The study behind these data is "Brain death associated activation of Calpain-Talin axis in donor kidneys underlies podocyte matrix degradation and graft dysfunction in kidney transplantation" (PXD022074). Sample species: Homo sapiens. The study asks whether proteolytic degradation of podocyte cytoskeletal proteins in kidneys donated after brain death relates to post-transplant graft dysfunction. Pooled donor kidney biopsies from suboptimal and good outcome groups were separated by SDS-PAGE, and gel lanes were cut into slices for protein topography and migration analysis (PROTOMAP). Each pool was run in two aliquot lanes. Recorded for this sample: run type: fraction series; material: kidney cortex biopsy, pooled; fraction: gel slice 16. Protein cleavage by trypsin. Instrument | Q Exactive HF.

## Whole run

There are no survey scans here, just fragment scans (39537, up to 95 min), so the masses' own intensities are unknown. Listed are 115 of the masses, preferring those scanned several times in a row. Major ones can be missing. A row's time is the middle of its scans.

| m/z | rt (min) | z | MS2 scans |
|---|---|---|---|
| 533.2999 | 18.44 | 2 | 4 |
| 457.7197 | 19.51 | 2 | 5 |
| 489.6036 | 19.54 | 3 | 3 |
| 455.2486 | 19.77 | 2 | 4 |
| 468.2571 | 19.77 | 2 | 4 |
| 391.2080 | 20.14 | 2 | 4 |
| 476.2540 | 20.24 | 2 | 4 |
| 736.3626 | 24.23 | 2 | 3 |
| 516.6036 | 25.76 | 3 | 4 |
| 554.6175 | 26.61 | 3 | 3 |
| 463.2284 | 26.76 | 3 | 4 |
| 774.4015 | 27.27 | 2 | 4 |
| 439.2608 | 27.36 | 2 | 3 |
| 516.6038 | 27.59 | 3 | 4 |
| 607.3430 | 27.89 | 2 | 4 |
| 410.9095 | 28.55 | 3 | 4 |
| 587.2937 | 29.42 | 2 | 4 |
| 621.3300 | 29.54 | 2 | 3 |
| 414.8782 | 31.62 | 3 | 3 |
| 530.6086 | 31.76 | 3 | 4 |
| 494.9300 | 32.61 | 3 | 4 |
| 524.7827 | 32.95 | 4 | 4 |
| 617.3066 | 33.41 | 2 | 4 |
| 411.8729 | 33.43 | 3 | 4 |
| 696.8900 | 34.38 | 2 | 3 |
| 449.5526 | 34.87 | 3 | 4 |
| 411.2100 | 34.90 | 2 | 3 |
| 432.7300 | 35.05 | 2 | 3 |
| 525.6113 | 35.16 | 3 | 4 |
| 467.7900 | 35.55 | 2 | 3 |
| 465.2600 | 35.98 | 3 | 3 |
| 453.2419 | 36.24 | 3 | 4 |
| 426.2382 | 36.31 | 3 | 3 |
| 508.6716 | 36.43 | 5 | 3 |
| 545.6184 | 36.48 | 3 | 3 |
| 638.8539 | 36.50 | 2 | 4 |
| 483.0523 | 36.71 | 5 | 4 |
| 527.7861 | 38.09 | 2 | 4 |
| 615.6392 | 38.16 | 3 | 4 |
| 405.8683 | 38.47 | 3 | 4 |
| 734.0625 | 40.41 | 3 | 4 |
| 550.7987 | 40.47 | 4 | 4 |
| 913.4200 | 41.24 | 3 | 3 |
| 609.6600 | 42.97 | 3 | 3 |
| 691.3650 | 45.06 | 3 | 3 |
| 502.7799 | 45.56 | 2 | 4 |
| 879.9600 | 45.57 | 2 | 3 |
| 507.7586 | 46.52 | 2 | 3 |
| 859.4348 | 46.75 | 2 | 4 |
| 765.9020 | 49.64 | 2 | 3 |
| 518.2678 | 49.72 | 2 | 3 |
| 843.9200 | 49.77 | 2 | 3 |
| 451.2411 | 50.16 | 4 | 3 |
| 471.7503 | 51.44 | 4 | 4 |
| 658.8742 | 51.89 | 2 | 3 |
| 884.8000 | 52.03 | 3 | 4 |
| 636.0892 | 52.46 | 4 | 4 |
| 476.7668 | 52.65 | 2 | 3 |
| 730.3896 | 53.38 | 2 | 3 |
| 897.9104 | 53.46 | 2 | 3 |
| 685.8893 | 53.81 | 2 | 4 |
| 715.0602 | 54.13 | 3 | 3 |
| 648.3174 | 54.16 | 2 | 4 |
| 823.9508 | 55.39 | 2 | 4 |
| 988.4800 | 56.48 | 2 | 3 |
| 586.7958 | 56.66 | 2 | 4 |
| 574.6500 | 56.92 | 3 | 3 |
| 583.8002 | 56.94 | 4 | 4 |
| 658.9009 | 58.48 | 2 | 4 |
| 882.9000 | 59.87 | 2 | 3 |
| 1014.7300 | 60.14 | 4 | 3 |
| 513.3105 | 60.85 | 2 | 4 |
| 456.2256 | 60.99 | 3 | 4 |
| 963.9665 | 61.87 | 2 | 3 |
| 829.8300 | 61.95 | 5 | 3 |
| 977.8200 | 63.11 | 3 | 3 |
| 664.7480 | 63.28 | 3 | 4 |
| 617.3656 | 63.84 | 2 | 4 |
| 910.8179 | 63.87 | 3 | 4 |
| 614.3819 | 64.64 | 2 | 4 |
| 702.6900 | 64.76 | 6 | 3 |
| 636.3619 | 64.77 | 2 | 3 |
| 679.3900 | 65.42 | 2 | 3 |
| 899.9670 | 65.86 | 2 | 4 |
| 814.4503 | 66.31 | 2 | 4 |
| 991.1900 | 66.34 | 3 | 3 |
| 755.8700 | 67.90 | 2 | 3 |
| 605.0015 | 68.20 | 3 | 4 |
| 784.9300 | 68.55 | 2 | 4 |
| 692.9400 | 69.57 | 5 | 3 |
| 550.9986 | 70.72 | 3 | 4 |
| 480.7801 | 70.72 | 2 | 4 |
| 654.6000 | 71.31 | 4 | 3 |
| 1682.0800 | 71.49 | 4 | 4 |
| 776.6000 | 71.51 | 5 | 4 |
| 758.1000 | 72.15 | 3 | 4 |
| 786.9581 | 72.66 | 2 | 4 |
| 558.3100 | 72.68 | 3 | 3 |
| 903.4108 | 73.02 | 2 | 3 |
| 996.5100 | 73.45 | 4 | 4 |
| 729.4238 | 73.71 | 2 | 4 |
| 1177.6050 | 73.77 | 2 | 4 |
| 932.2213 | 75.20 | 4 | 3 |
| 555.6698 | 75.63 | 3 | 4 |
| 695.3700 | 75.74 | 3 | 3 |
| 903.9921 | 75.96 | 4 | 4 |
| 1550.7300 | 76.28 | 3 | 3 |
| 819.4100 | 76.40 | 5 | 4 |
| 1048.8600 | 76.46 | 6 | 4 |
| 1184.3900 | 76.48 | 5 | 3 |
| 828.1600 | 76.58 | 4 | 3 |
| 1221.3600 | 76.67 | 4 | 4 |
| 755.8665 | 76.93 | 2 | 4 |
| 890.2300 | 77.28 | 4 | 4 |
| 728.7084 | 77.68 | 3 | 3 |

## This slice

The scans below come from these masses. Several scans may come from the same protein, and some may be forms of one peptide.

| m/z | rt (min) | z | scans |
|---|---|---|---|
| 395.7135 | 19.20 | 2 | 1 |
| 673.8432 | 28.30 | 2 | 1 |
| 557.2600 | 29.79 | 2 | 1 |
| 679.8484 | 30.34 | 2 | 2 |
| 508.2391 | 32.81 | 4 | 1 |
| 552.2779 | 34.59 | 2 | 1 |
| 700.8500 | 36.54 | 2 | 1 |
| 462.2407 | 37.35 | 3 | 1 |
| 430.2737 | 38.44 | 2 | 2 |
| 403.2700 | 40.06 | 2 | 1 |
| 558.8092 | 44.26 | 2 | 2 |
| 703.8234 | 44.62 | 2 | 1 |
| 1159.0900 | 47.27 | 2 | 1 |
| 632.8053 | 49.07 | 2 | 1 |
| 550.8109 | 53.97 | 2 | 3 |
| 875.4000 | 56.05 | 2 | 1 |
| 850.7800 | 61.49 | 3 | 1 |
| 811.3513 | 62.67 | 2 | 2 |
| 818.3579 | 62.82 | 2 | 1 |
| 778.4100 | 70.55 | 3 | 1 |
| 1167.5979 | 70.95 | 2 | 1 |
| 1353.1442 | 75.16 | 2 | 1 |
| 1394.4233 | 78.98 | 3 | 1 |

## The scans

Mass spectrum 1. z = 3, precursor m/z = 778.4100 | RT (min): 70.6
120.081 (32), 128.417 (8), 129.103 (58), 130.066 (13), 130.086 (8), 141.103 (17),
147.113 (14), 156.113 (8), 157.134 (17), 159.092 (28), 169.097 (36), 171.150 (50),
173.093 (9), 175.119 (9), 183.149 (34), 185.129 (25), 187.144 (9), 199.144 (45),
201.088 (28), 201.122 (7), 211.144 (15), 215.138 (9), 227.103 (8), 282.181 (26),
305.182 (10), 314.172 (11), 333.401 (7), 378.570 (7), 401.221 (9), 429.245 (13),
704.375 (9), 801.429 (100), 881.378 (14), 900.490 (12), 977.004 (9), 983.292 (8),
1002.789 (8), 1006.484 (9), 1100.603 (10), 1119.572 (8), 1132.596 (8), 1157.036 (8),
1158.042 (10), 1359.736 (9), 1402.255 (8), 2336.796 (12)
Candidate peptides:
1. VVLAEDC(cam)WMKSLVPLMGEVR via the M+1 peak 90%
From: Guanidino acid hydrolase, mitochondrial (AGMAT, Q9BSE5)
Assignments:
immonium W: 159.09
a2: 171.15
y1: 175.12
b2: 199.14
internal-LAE: 314.17
y7^2+: 401.22
y6: 704.38
y7: 801.43
y8: 900.49
y10: 1100.60
y12: 1359.74

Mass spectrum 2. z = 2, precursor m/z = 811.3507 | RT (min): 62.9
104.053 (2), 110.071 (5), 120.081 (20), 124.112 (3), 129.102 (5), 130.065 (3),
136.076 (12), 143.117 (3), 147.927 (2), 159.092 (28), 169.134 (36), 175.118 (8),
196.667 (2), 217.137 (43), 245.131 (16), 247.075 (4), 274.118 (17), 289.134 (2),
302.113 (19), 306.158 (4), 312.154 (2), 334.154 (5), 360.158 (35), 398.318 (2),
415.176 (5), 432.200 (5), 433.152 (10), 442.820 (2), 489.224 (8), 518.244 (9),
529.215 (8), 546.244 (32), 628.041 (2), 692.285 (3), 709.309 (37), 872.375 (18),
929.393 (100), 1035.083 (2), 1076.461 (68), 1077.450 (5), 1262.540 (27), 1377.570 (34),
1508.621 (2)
Candidate peptides:
1. IMDWFGYYGGPC(cam)R 99%
From: 4-hydroxy-2-oxoglutarate aldolase, mitochondrial (HOGA1, Q86XE5)
Assignments:
immonium M: 104.05
immonium F: 120.08
immonium Y: 136.08
immonium W: 159.09
y1: 175.12
a2: 217.14
b2: 245.13
internal-MD: 247.08
internal-DW-28: 274.12
internal-DW: 302.11
internal-WF-28: 306.16
internal-WF: 334.15
b3: 360.16
y3-17: 415.18
y3: 432.20
internal-MDW: 433.15
y4: 489.22
a4: 518.24
y5-17: 529.22
b4: 546.24
y6-17: 692.29
y6: 709.31
y7: 872.38
y8: 929.39
b8: 1076.46
y10: 1262.54
y11: 1377.57
y12: 1508.62

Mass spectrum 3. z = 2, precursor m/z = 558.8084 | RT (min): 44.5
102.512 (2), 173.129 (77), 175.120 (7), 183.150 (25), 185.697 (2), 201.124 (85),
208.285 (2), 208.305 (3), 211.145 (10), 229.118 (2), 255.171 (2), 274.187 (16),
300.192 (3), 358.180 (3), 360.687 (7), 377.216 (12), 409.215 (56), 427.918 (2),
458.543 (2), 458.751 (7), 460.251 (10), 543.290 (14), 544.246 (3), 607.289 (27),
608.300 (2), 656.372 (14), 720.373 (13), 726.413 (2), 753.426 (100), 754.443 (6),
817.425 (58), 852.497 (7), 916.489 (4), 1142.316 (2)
Candidate peptides:
1. SLVPLM(ox)GEVR 99%
From: Guanidino acid hydrolase, mitochondrial (AGMAT, Q9BSE5)
Assignments:
a2: 173.13
y1: 175.12
internal-PL-28: 183.15
b2: 201.12
internal-PL: 211.15
internal-EV: 229.12
y2: 274.19
b3: 300.19
internal-PLM(ox): 358.18
y6^2+: 360.69
y7-64^2+: 377.22
y7^2+: 409.22
y8^2+: 458.75
y4: 460.25
y5-64: 543.29
internal-PLM(ox)GE: 544.25
y5: 607.29
y6-64: 656.37
y6: 720.37
y7-64: 753.43
y7: 817.43
y8-64: 852.50
y8: 916.49

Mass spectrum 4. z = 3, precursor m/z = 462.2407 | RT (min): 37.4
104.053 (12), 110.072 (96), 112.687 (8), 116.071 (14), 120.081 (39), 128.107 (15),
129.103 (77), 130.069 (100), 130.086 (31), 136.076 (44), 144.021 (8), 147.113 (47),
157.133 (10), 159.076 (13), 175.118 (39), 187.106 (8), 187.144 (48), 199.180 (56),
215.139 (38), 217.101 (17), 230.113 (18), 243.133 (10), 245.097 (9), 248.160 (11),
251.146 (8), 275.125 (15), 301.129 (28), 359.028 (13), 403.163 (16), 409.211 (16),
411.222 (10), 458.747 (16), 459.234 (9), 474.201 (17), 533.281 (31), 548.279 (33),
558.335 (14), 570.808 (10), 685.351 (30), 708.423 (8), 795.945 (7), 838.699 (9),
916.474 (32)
Candidate peptides:
1. (+26)-MSSAALIHHYTK 85%
From: 4-hydroxy-2-oxoglutarate aldolase, mitochondrial (HOGA1, Q86XE5)
Assignments:
immonium M: 104.05
immonium H: 110.07
y2-17^2+: 116.07
y1-18: 129.10
a1: 130.07
y1-17: 130.09
immonium Y: 136.08
y1: 147.11
internal-SA: 159.08
a2: 217.10
internal-SAA: 230.11
b2: 245.10
y2: 248.16
internal-HH: 275.13
internal-HY: 301.13
b4: 403.16
y3: 411.22
b5: 474.20
y4: 548.28
y10^2+: 570.81
y5: 685.35

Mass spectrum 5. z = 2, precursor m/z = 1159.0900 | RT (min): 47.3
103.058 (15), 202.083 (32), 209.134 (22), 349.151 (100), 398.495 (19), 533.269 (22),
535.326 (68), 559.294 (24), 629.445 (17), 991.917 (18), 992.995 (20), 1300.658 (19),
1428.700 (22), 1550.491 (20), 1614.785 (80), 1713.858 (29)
Candidate peptides:
1. SNFIAAVSVQAAGTQSSYPYKK 90%
From: Ribokinase (RBKS, Q9H477)
Assignments:
b2: 202.08
b3: 349.15
b5: 533.27
y4: 535.33
y12: 1300.66
y13: 1428.70
y15: 1614.79
y16: 1713.86

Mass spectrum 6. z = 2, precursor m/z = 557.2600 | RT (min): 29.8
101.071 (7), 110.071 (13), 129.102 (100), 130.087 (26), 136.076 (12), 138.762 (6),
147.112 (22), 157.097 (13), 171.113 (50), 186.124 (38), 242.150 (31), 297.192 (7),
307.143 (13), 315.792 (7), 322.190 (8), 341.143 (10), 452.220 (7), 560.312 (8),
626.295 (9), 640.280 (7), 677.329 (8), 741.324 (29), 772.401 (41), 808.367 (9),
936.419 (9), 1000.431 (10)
Candidate peptides:
1. LGAMTSM(ox)VC(cam)K 99%
From: Ribokinase (RBKS, Q9H477)
Assignments:
y1-18: 129.10
y1-17: 130.09
y1: 147.11
b2: 171.11
b3: 242.15
y2: 307.14
y5: 640.28
y6-64: 677.33
y6: 741.32
y7-64: 808.37
y9: 1000.43

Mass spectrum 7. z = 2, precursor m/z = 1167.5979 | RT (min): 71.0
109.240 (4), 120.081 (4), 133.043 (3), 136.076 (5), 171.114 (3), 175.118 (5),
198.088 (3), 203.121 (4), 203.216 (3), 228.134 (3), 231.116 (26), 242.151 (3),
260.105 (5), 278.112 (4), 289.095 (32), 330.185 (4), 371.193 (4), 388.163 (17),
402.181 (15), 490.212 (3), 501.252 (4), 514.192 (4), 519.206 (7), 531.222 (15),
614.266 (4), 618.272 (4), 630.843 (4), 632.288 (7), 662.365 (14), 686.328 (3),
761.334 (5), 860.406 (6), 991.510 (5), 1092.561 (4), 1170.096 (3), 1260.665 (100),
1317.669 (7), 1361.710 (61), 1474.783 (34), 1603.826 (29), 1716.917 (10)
Candidate peptides:
1. VMVC(cam)QLEITPATSLEALTMAR 99%
From: Ribokinase (RBKS, Q9H477)
Assignments:
immonium C(cam): 133.04
y1: 175.12
a2: 203.12
b2: 231.12
internal-QL: 242.15
internal-VC(cam): 260.11
internal-C(cam)Q: 289.10
b3: 330.19
internal-QLE: 371.19
internal-VC(cam)Q: 388.16
internal-C(cam)QL: 402.18
b4: 490.21
internal-VC(cam)QL: 501.25
internal-MVC(cam)Q: 519.21
internal-C(cam)QLE: 531.22
b5: 618.27
y12^2+: 630.84
y6: 662.37
b7: 860.41
y9: 991.51
y10: 1092.56
y12: 1260.67
y13: 1361.71
y14: 1474.78
y15: 1603.83
y16: 1716.92

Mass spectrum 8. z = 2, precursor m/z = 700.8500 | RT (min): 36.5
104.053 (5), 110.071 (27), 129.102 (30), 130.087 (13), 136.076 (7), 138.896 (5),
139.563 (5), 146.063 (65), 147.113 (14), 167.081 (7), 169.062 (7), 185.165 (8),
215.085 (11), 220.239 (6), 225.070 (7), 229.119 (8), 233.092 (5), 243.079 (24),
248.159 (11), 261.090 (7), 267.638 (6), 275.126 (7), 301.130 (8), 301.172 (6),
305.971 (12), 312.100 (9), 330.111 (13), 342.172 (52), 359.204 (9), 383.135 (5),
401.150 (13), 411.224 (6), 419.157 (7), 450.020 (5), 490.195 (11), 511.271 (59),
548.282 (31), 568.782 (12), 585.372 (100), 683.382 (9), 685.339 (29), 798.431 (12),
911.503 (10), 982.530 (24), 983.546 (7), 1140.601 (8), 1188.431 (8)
Compared with scan 4, the neutral mass is about 15.99 Da heavier. Recurring here: that scan's y1, y2, y3, y4 and y5. Moved by the same mass: that scan's b2 to 261.09, b4 to 419.16, b5 to 490.20.
Candidate peptides:
1. (ac)-MSSAALIHHYTK 85%
From: 4-hydroxy-2-oxoglutarate aldolase, mitochondrial (HOGA1, Q86XE5)
Assignments:
immonium M: 104.05
immonium H: 110.07
y1-18: 129.10
y1-17: 130.09
immonium Y: 136.08
a1: 146.06
y1: 147.11
a2: 233.09
b2-18: 243.08
y2: 248.16
b2: 261.09
internal-HH: 275.13
internal-HY: 301.13
b3-18: 330.11
b4-18: 401.15
y3: 411.22
b4: 419.16
b5: 490.20
y4: 548.28
y5: 685.34
y6: 798.43
y7: 911.50
y8: 982.53
y10: 1140.60

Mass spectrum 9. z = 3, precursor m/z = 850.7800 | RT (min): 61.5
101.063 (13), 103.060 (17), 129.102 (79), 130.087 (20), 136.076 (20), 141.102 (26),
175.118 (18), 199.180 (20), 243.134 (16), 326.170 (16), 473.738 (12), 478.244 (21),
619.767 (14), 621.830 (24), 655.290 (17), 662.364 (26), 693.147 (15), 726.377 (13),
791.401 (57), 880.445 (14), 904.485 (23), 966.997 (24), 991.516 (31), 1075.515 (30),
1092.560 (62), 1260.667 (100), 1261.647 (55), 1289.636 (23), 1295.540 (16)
Candidate peptides:
1. AKVM(ox)VC(cam)QLEITPATSLEALTMAR via the M+1 peak 90%
From: Ribokinase (RBKS, Q9H477)
Assignments:
b3-18^2+: 141.10
y1: 175.12
internal-LE: 243.13
b8^2+: 473.74
y4: 478.24
y12-18^2+: 621.83
y6: 662.36
y7: 791.40
y8: 904.49
y9: 991.52
b9: 1075.52
y10: 1092.56
y12: 1260.67
a11: 1261.65
b11: 1289.64

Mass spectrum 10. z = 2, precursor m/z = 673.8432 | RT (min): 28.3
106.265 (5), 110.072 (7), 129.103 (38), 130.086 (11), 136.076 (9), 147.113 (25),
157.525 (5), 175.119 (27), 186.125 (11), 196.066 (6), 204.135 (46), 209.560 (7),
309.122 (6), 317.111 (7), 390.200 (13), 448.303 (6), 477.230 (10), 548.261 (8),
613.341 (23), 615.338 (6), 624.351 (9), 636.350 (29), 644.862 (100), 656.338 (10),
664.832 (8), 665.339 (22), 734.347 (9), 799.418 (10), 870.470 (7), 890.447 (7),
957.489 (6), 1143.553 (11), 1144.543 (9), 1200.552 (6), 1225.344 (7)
Candidate peptides:
1. SRNVGVWASGEGK 99%
From: 4-hydroxy-2-oxoglutarate aldolase, mitochondrial (HOGA1, Q86XE5)
Assignments:
y1-18: 129.10
y1-17: 130.09
y1: 147.11
y2-18: 186.13
y2: 204.14
y4: 390.20
y5: 477.23
y6: 548.26
b6: 613.34
precursor-18^2+: 664.83
precursor-17^2+: 665.34
y7: 734.35
b7: 799.42
b8: 870.47
y9: 890.45
b9: 957.49
b11: 1143.55

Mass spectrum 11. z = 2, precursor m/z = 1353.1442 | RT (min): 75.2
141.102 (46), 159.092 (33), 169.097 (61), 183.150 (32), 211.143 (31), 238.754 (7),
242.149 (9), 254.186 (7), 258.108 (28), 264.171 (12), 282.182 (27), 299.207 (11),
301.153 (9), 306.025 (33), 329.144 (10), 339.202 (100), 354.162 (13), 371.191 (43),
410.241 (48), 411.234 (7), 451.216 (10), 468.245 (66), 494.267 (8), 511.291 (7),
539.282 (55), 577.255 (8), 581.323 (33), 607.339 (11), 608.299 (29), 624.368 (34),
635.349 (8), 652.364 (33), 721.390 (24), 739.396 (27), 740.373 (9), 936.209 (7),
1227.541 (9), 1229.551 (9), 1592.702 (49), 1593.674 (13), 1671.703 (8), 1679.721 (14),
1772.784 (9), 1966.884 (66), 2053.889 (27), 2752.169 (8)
Candidate peptides:
1. APLQELSPAEEEALRMDFTSN(deam)GWL 80%
From: 4-hydroxy-2-oxoglutarate aldolase, mitochondrial (HOGA1, Q86XE5), if the peptide is right
Assignments:
a2: 141.10
immonium W: 159.09
b2: 169.10
internal-PL-28: 183.15
internal-PL: 211.14
internal-LQ: 242.15
a3: 254.19
internal-QE: 258.11
b3-18: 264.17
b3: 282.18
internal-PLQ: 339.20
internal-LQE: 371.19
b4: 410.24
internal-PLQE: 468.25
b5: 539.28
y5: 577.26
a6: 624.37
b6-17: 635.35
b6: 652.36
b7-18: 721.39
b7: 739.40
y10: 1227.54
y17: 1966.88
y18: 2053.89

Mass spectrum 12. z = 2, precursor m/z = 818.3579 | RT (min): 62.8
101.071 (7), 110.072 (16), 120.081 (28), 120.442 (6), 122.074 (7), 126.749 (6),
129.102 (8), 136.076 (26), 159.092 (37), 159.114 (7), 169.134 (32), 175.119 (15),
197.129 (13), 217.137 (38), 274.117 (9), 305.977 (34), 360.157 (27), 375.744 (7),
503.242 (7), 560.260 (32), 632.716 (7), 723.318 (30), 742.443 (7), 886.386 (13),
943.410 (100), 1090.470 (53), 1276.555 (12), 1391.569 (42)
Compared with scan 2, the neutral mass is about 14.01 Da heavier. Shared peaks include scan 2's b3 and y1. Moved by the same mass: that scan's y4 to 503.24, y6 to 723.32, y7 to 886.39, y8 to 943.41, y10 to 1276.56.
Candidate peptides:
1. IMDWFGYYGGPC(pam)R 70%
From: 4-hydroxy-2-oxoglutarate aldolase, mitochondrial (HOGA1, Q86XE5), if the peptide is right
Assignments:
immonium F: 120.08
immonium Y: 136.08
immonium W: 159.09
y1: 175.12
a2: 217.14
b3: 360.16
y4: 503.24
y5: 560.26
y6: 723.32
y7: 886.39
y8: 943.41
y9: 1090.47
y10: 1276.56
y11: 1391.57

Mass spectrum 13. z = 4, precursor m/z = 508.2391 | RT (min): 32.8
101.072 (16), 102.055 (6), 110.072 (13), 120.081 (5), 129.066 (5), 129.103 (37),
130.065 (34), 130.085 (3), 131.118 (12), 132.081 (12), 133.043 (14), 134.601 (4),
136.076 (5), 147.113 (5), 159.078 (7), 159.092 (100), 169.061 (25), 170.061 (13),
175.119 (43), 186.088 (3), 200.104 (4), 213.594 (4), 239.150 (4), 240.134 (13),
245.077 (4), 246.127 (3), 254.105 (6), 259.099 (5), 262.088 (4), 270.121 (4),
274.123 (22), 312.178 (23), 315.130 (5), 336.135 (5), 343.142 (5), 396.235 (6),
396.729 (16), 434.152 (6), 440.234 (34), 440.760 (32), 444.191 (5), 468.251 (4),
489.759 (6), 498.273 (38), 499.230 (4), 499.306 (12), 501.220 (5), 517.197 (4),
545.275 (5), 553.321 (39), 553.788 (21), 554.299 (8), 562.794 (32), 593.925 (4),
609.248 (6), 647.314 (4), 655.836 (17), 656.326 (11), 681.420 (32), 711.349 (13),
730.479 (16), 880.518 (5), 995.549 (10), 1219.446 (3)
Candidate peptides:
1. LC(cam)C(cam)TGQWEDAQKLQHR 99%
From: 4-hydroxy-2-oxoglutarate aldolase, mitochondrial (HOGA1, Q86XE5)
Assignments:
immonium Q: 101.07
immonium E: 102.06
immonium H: 110.07
immonium C(cam): 133.04
internal-TG: 159.08
immonium W: 159.09
y1: 175.12
internal-GQ: 186.09
internal-AQ: 200.10
internal-ED: 245.08
a2: 246.13
internal-C(cam)T: 262.09
b2: 274.12
y2: 312.18
internal-DAQ: 315.13
y6-17^2+: 396.73
b3: 434.15
y3: 440.23
y7^2+: 440.76
internal-QWE: 444.19
y8-17^2+: 489.76
y8^2+: 498.27
b4-18: 517.20
y4: 553.32
y9-18^2+: 553.79
y9^2+: 562.79
y10-17^2+: 647.31
y10^2+: 655.84
y5: 681.42
y11-17^2+: 711.35
y7: 880.52
y8: 995.55

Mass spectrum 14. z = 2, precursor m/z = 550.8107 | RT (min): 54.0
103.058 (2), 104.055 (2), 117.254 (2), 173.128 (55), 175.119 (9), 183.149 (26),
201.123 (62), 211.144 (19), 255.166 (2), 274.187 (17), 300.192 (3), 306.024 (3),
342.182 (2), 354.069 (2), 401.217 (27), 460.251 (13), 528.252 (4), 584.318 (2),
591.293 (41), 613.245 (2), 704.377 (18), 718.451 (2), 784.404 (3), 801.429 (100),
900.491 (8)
Relative to scan 3, this peptide measures about 16.00 Da lighter. Recurring here: scan 3's b2, b3, y1, y2 and y4. Moved by the same mass, divided by the ion's charge: scan 3's y5 to 591.29, y6 to 704.38, y7 to 801.43, y7^2+ to 401.22, y8 to 900.49.
Candidate peptides:
1. SLVPLMGEVR 99%
From: Guanidino acid hydrolase, mitochondrial (AGMAT, Q9BSE5)
Assignments:
a2: 173.13
y1: 175.12
internal-PL-28: 183.15
b2: 201.12
internal-PL: 211.14
y2: 274.19
b3: 300.19
internal-PLM: 342.18
y7^2+: 401.22
y4: 460.25
internal-PLMGE: 528.25
y5: 591.29
y6: 704.38
y7-17: 784.40
y7: 801.43
y8: 900.49

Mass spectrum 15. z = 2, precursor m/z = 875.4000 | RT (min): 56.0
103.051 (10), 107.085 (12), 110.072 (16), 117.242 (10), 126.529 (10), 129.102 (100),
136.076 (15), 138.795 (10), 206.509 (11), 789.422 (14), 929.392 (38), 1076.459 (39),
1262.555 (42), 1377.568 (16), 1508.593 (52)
Compared with scan 2, the neutral mass is about 128.10 Da heavier. Recurring here: scan 2's y8, y11 and y12.
Candidate peptides:
1. KIMDWFGYYGGPC(cam)R 90%
From: 4-hydroxy-2-oxoglutarate aldolase, mitochondrial (HOGA1, Q86XE5)
Assignments:
immonium Y: 136.08
y8: 929.39
y9: 1076.46
y11: 1377.57
y12: 1508.59

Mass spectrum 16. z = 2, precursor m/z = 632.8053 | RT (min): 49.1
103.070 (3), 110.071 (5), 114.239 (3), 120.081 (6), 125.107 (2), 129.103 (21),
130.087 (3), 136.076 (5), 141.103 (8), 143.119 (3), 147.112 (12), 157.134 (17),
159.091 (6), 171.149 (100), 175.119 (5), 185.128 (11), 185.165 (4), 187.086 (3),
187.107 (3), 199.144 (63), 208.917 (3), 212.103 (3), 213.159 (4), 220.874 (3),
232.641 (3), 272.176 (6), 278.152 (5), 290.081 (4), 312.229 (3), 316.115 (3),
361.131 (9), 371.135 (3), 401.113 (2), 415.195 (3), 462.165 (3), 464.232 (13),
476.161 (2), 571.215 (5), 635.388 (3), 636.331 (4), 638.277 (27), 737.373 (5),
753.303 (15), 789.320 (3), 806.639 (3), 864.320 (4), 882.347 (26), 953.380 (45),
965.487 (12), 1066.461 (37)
Candidate peptides:
1. VVLAEDC(pam)WMK 90%
From: Guanidino acid hydrolase, mitochondrial (AGMAT, Q9BSE5)
Assignments:
y1-18: 129.10
y1-17: 130.09
y1: 147.11
internal-LA-28: 157.13
immonium W: 159.09
a2: 171.15
internal-LA: 185.13
internal-VL-28: 185.17
b2: 199.14
internal-VL: 213.16
y2: 278.15
internal-DC(pam): 290.08
b3: 312.23
internal-AED: 316.12
internal-C(pam)W: 361.13
y3: 464.23
internal-DC(pam)W: 476.16
y4: 638.28
y5: 753.30
y6: 882.35
y7: 953.38
y8: 1066.46

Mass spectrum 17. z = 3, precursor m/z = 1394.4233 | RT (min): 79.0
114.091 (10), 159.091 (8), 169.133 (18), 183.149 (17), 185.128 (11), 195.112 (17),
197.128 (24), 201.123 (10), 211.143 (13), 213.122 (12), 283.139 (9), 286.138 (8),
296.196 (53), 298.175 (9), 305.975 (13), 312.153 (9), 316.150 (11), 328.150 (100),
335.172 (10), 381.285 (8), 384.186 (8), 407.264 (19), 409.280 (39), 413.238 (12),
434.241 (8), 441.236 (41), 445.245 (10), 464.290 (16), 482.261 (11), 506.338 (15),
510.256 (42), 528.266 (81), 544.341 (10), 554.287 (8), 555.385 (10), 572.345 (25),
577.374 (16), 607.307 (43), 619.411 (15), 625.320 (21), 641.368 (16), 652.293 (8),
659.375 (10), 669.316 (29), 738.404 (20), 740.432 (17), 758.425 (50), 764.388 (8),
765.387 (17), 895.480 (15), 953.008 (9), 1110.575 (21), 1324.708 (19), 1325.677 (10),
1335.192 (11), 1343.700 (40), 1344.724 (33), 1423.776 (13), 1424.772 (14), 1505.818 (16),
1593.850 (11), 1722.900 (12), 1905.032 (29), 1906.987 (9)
Candidate peptides:
1. (ac)-VADLSPIPVVLYSVPANTGLDLPVDAVVTLSQHPNIVGMK 40%
From: 4-hydroxy-2-oxoglutarate aldolase, mitochondrial (HOGA1, Q86XE5), if the peptide is right
Assignments:
a1: 114.09
internal-PV-28: 169.13
internal-PI-28: 183.15
a2: 185.13
b2-18: 195.11
internal-PV: 197.13
internal-LS: 201.12
internal-PI: 211.14
b2: 213.12
internal-PAN: 283.14
internal-GLD: 286.14
internal-PVV: 296.20
internal-LSP: 298.18
internal-PVD: 312.15
internal-DLS: 316.15
b3: 328.15
y3: 335.17
internal-PANT: 384.19
internal-PIPV: 407.26
internal-IPVV: 409.28
a4: 413.24
y4: 434.24
b4: 441.24
internal-PVDAV: 482.26
b5-18: 510.26
b5: 528.27
internal-PVVLY: 572.35
b6-18: 607.31
b6: 625.32
internal-PVVLYS: 659.38
b7: 738.40
y7: 758.43
y8: 895.48
y18^2+: 953.01
y10: 1110.58
y12: 1324.71
y26-17^2+: 1335.19
y26^2+: 1343.70
y13: 1423.78
y13 isotope: 1424.77
y14-17: 1505.82
y15: 1593.85
y18: 1905.03

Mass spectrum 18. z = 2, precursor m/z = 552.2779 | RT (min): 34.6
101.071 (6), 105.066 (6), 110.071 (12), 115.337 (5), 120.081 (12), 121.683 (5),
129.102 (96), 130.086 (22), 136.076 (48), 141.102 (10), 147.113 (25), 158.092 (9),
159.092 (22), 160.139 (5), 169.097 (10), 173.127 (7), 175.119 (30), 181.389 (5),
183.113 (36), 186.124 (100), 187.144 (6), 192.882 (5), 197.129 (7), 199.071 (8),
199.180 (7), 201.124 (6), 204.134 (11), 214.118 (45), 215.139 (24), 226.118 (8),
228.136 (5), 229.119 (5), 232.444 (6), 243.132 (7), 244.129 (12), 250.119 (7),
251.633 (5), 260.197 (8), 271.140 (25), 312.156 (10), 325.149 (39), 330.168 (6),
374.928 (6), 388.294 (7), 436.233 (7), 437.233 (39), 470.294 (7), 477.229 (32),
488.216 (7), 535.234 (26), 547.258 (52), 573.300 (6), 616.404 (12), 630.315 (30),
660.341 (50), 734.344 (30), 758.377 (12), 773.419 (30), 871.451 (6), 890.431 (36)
Against scan 10, the neutral mass is about 243.13 Da lighter. The peaks in common include scan 10's y1, y2, y5, y7 and y9.
Candidate peptides:
1. NVGVWASGEGK 99%
From: 4-hydroxy-2-oxoglutarate aldolase, mitochondrial (HOGA1, Q86XE5)
Assignments:
y1-18: 129.10
y1-17: 130.09
y1: 147.11
immonium W: 159.09
a2: 186.12
y2: 204.13
b2: 214.12
b3: 271.14
y5: 477.23
y7: 734.34
y9: 890.43

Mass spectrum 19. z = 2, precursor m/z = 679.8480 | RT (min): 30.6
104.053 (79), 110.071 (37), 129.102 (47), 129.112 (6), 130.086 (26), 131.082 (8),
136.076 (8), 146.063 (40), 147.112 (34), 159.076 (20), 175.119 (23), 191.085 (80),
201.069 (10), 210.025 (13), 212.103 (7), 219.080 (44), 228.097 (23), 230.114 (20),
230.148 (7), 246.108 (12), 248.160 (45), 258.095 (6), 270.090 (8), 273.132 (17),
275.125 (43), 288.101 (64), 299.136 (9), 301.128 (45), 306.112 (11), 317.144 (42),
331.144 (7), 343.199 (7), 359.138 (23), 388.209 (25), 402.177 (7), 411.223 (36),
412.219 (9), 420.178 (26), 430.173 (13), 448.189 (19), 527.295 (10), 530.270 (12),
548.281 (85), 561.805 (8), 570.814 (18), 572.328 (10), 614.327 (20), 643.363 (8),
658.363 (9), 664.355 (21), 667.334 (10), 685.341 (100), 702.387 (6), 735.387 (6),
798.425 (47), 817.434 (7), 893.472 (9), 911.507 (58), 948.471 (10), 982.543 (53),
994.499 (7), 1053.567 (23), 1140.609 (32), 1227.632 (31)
Compared with scan 4, the neutral mass is about 26.02 Da lighter. Shared peaks include scan 4's y1, y2, y3, y4, y5 and y10^2+. Shifted by that mass: scan 4's b2 to 219.08, b5 to 448.19.
Candidate peptides:
1. MSSAALIHHYTK 99%
From: 4-hydroxy-2-oxoglutarate aldolase, mitochondrial (HOGA1, Q86XE5)
Assignments:
immonium M: 104.05
immonium H: 110.07
y1-18: 129.10
y1-17: 130.09
internal-SA-28: 131.08
immonium Y: 136.08
y1: 147.11
internal-SA: 159.08
a2: 191.09
b2-18: 201.07
internal-SAA-18: 212.10
b2: 219.08
internal-SSA-18: 228.10
internal-SAA: 230.11
y2-18: 230.15
internal-SSA: 246.11
y2: 248.16
internal-HY-28: 273.13
internal-HH: 275.13
b3-18: 288.10
internal-HY: 301.13
b3: 306.11
internal-SSAA: 317.14
internal-SAAL: 343.20
b4-18: 359.14
internal-IHH: 388.21
internal-HYT: 402.18
y3: 411.22
b5-18: 430.17
b5: 448.19
y9^2+: 527.30
y4-18: 530.27
y4: 548.28
y10-18^2+: 561.81
y10^2+: 570.81
y11^2+: 614.33
y5-18: 667.33
y5: 685.34
y6: 798.43
y7: 911.51
b9: 948.47
y8: 982.54
y10: 1140.61

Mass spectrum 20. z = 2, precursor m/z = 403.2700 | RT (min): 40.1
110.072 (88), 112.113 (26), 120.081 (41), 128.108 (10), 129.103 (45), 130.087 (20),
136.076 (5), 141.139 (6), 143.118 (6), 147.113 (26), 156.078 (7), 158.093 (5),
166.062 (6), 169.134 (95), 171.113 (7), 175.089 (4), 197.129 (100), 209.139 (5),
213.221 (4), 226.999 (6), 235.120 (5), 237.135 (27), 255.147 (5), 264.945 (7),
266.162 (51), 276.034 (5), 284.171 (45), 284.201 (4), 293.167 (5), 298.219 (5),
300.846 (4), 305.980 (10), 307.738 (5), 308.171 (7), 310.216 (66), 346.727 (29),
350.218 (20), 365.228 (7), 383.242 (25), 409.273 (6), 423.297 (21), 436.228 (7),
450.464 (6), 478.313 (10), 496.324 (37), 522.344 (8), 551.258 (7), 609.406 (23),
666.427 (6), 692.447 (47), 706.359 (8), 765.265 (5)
Candidate peptides:
1. (+26)-IGLIVHK 30%
From: 4-hydroxy-2-oxoglutarate aldolase, mitochondrial (HOGA1, Q86XE5), if the peptide is right
Assignments:
immonium H: 110.07
a1: 112.11
y1-18: 129.10
y1-17: 130.09
internal-GL-28: 143.12
y1: 147.11
a2: 169.13
internal-GL: 171.11
b2: 197.13
internal-VH-28: 209.14
internal-VH: 237.14
y2-18: 266.16
y2: 284.17
b3: 310.22
internal-IVH: 350.22
y3-18: 365.23
y3: 383.24
b4: 423.30
y4-18: 478.31
y4: 496.32
y5: 609.41
y6: 666.43

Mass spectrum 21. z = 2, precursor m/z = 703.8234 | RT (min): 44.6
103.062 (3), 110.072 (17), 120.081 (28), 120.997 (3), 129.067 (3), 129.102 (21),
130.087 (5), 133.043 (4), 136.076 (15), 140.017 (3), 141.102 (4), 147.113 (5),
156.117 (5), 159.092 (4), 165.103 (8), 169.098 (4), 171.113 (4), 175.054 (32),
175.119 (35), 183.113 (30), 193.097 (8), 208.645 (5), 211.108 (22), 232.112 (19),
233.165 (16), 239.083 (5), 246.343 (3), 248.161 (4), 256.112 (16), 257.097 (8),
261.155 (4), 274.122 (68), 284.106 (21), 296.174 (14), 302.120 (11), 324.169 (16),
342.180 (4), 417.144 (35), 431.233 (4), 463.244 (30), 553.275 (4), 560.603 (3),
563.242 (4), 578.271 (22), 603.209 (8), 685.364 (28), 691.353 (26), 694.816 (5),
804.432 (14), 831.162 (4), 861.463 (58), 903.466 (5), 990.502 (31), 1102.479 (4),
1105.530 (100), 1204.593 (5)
Candidate peptides:
1. (ac)-C(cam)VDEGLLDC(cam)KR 90%
From: Guanidino acid hydrolase, mitochondrial (AGMAT, Q9BSE5)
Assignments:
immonium C(cam): 133.04
internal-GL: 171.11
a1: 175.05
y1: 175.12
a2: 274.12
b2-18: 284.11
b2: 302.12
b3: 417.14
y7^2+: 431.23
y3: 463.24
y9^2+: 553.28
y4: 578.27
b5: 603.21
y5: 691.35
precursor-18^2+: 694.82
y6: 804.43
y7: 861.46
y8: 990.50
y9: 1105.53
y10: 1204.59

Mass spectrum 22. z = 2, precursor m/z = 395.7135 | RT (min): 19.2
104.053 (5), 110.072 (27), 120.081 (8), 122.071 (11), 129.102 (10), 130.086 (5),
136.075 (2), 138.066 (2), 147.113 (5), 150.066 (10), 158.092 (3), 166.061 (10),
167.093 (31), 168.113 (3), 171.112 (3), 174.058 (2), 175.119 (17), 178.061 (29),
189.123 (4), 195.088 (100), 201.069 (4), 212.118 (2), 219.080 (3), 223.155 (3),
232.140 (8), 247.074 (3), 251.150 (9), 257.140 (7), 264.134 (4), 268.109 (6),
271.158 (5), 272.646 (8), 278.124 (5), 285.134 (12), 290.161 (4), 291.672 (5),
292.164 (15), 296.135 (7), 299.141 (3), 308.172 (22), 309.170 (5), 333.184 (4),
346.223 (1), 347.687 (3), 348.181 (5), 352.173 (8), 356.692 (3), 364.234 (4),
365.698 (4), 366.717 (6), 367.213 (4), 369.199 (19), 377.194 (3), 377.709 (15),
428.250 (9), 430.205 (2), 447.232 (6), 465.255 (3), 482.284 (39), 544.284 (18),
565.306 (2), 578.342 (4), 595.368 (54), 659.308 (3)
Candidate peptides:
1. KSQSQGR 30%
2. KQSNTGR 25%
Another sequence also explains some of the peaks.
Assignments (top candidate):
y1-17: 158.09
y1: 175.12
y2: 232.14
y4-17: 430.21
y4: 447.23
Looks chimeric with: GHLIHGR (2+), giving b2 195.09, b3 308.17, y3 369.20, y4 482.28, y5 595.37

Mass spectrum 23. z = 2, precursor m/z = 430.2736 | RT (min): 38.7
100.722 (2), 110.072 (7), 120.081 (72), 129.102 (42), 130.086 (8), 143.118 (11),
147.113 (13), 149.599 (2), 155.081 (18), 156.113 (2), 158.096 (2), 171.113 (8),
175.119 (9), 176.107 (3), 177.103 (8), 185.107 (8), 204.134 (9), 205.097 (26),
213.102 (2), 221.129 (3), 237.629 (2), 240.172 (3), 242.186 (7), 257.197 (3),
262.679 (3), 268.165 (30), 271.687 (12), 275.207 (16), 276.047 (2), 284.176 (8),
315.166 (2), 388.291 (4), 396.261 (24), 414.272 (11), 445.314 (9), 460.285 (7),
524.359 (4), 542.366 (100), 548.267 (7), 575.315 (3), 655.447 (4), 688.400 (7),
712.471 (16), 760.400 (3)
Candidate peptides:
1. FGIPGLKK 99%
From: 4-hydroxy-2-oxoglutarate aldolase, mitochondrial (HOGA1, Q86XE5)
Assignments:
immonium F: 120.08
y1-18: 129.10
y1-17: 130.09
internal-GI-28: 143.12
y1: 147.11
internal-PG: 155.08
internal-GI: 171.11
a2: 177.10
b2: 205.10
internal-LK: 242.19
y2-18: 257.20
internal-GIP: 268.17
y5^2+: 271.69
y2: 275.21
y3: 388.29
internal-PGLK: 396.26
y4: 445.31
y5: 542.37
y6: 655.45
y7: 712.47

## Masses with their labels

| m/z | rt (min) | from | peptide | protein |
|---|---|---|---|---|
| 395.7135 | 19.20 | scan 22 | KSQSQGR (only a guess) | - |
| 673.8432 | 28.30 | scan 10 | SRNVGVWASGEGK | HOGA1 |
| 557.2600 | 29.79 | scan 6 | LGAMTSM(ox)VC(cam)K | RBKS |
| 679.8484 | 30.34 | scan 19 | MSSAALIHHYTK | HOGA1 |
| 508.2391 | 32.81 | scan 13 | LC(cam)C(cam)TGQWEDAQKLQHR | HOGA1 |
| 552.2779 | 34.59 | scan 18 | NVGVWASGEGK | HOGA1 |
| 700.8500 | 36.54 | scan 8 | (ac)-MSSAALIHHYTK | HOGA1 |
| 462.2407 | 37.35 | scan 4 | (+26)-MSSAALIHHYTK | HOGA1 |
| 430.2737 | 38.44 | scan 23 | FGIPGLKK | HOGA1 |
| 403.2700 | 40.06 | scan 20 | (+26)-IGLIVHK (only a guess) | HOGA1, if the peptide is right |
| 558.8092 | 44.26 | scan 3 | SLVPLM(ox)GEVR | AGMAT |
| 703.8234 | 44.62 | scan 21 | (ac)-C(cam)VDEGLLDC(cam)KR | AGMAT |
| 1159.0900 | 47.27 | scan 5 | SNFIAAVSVQAAGTQSSYPYKK | RBKS |
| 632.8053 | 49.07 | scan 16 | VVLAEDC(pam)WMK | AGMAT |
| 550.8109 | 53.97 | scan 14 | SLVPLMGEVR | AGMAT |
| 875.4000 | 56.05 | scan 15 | KIMDWFGYYGGPC(cam)R | HOGA1 |
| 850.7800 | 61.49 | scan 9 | AKVM(ox)VC(cam)QLEITPATSLEALTMAR via the M+1 peak | RBKS |
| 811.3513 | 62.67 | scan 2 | IMDWFGYYGGPC(cam)R | HOGA1 |
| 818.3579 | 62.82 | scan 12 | IMDWFGYYGGPC(pam)R (uncertain) | HOGA1, if the peptide is right |
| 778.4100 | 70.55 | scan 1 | VVLAEDC(cam)WMKSLVPLMGEVR via the M+1 peak | AGMAT |
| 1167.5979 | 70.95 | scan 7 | VMVC(cam)QLEITPATSLEALTMAR | RBKS |
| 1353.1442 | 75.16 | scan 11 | APLQELSPAEEEALRMDFTSN(deam)GWL (uncertain) | HOGA1, if the peptide is right |
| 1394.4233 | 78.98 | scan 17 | (ac)-VADLSPIPVVLYSVPANTGLDLPVDAVVTLSQHPNIVGMK (only a guess) | HOGA1, if the peptide is right |

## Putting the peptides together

- Scans 1, 3, 14, 16 and 21: 4 peptides of Guanidino acid hydrolase, mitochondrial (AGMAT, Q9BSE5). These scans cover residues 208-218 and 244-263 of its 352 residues.
- Scans 2, 4, 8, 10, 13, 15, 18, 19 and 23: 7 peptides of 4-hydroxy-2-oxoglutarate aldolase, mitochondrial (HOGA1, Q86XE5). These scans cover residues 19-31, 145-156, 256-271 and 283-303 of its 327 residues. Scans 11, 12, 17 and 20 may belong here too.
- Scans 5, 6, 7 and 9: 4 peptides of Ribokinase (RBKS, Q9H477). These scans cover residues 65-74, 146-168 and 294-315 of its 322 residues.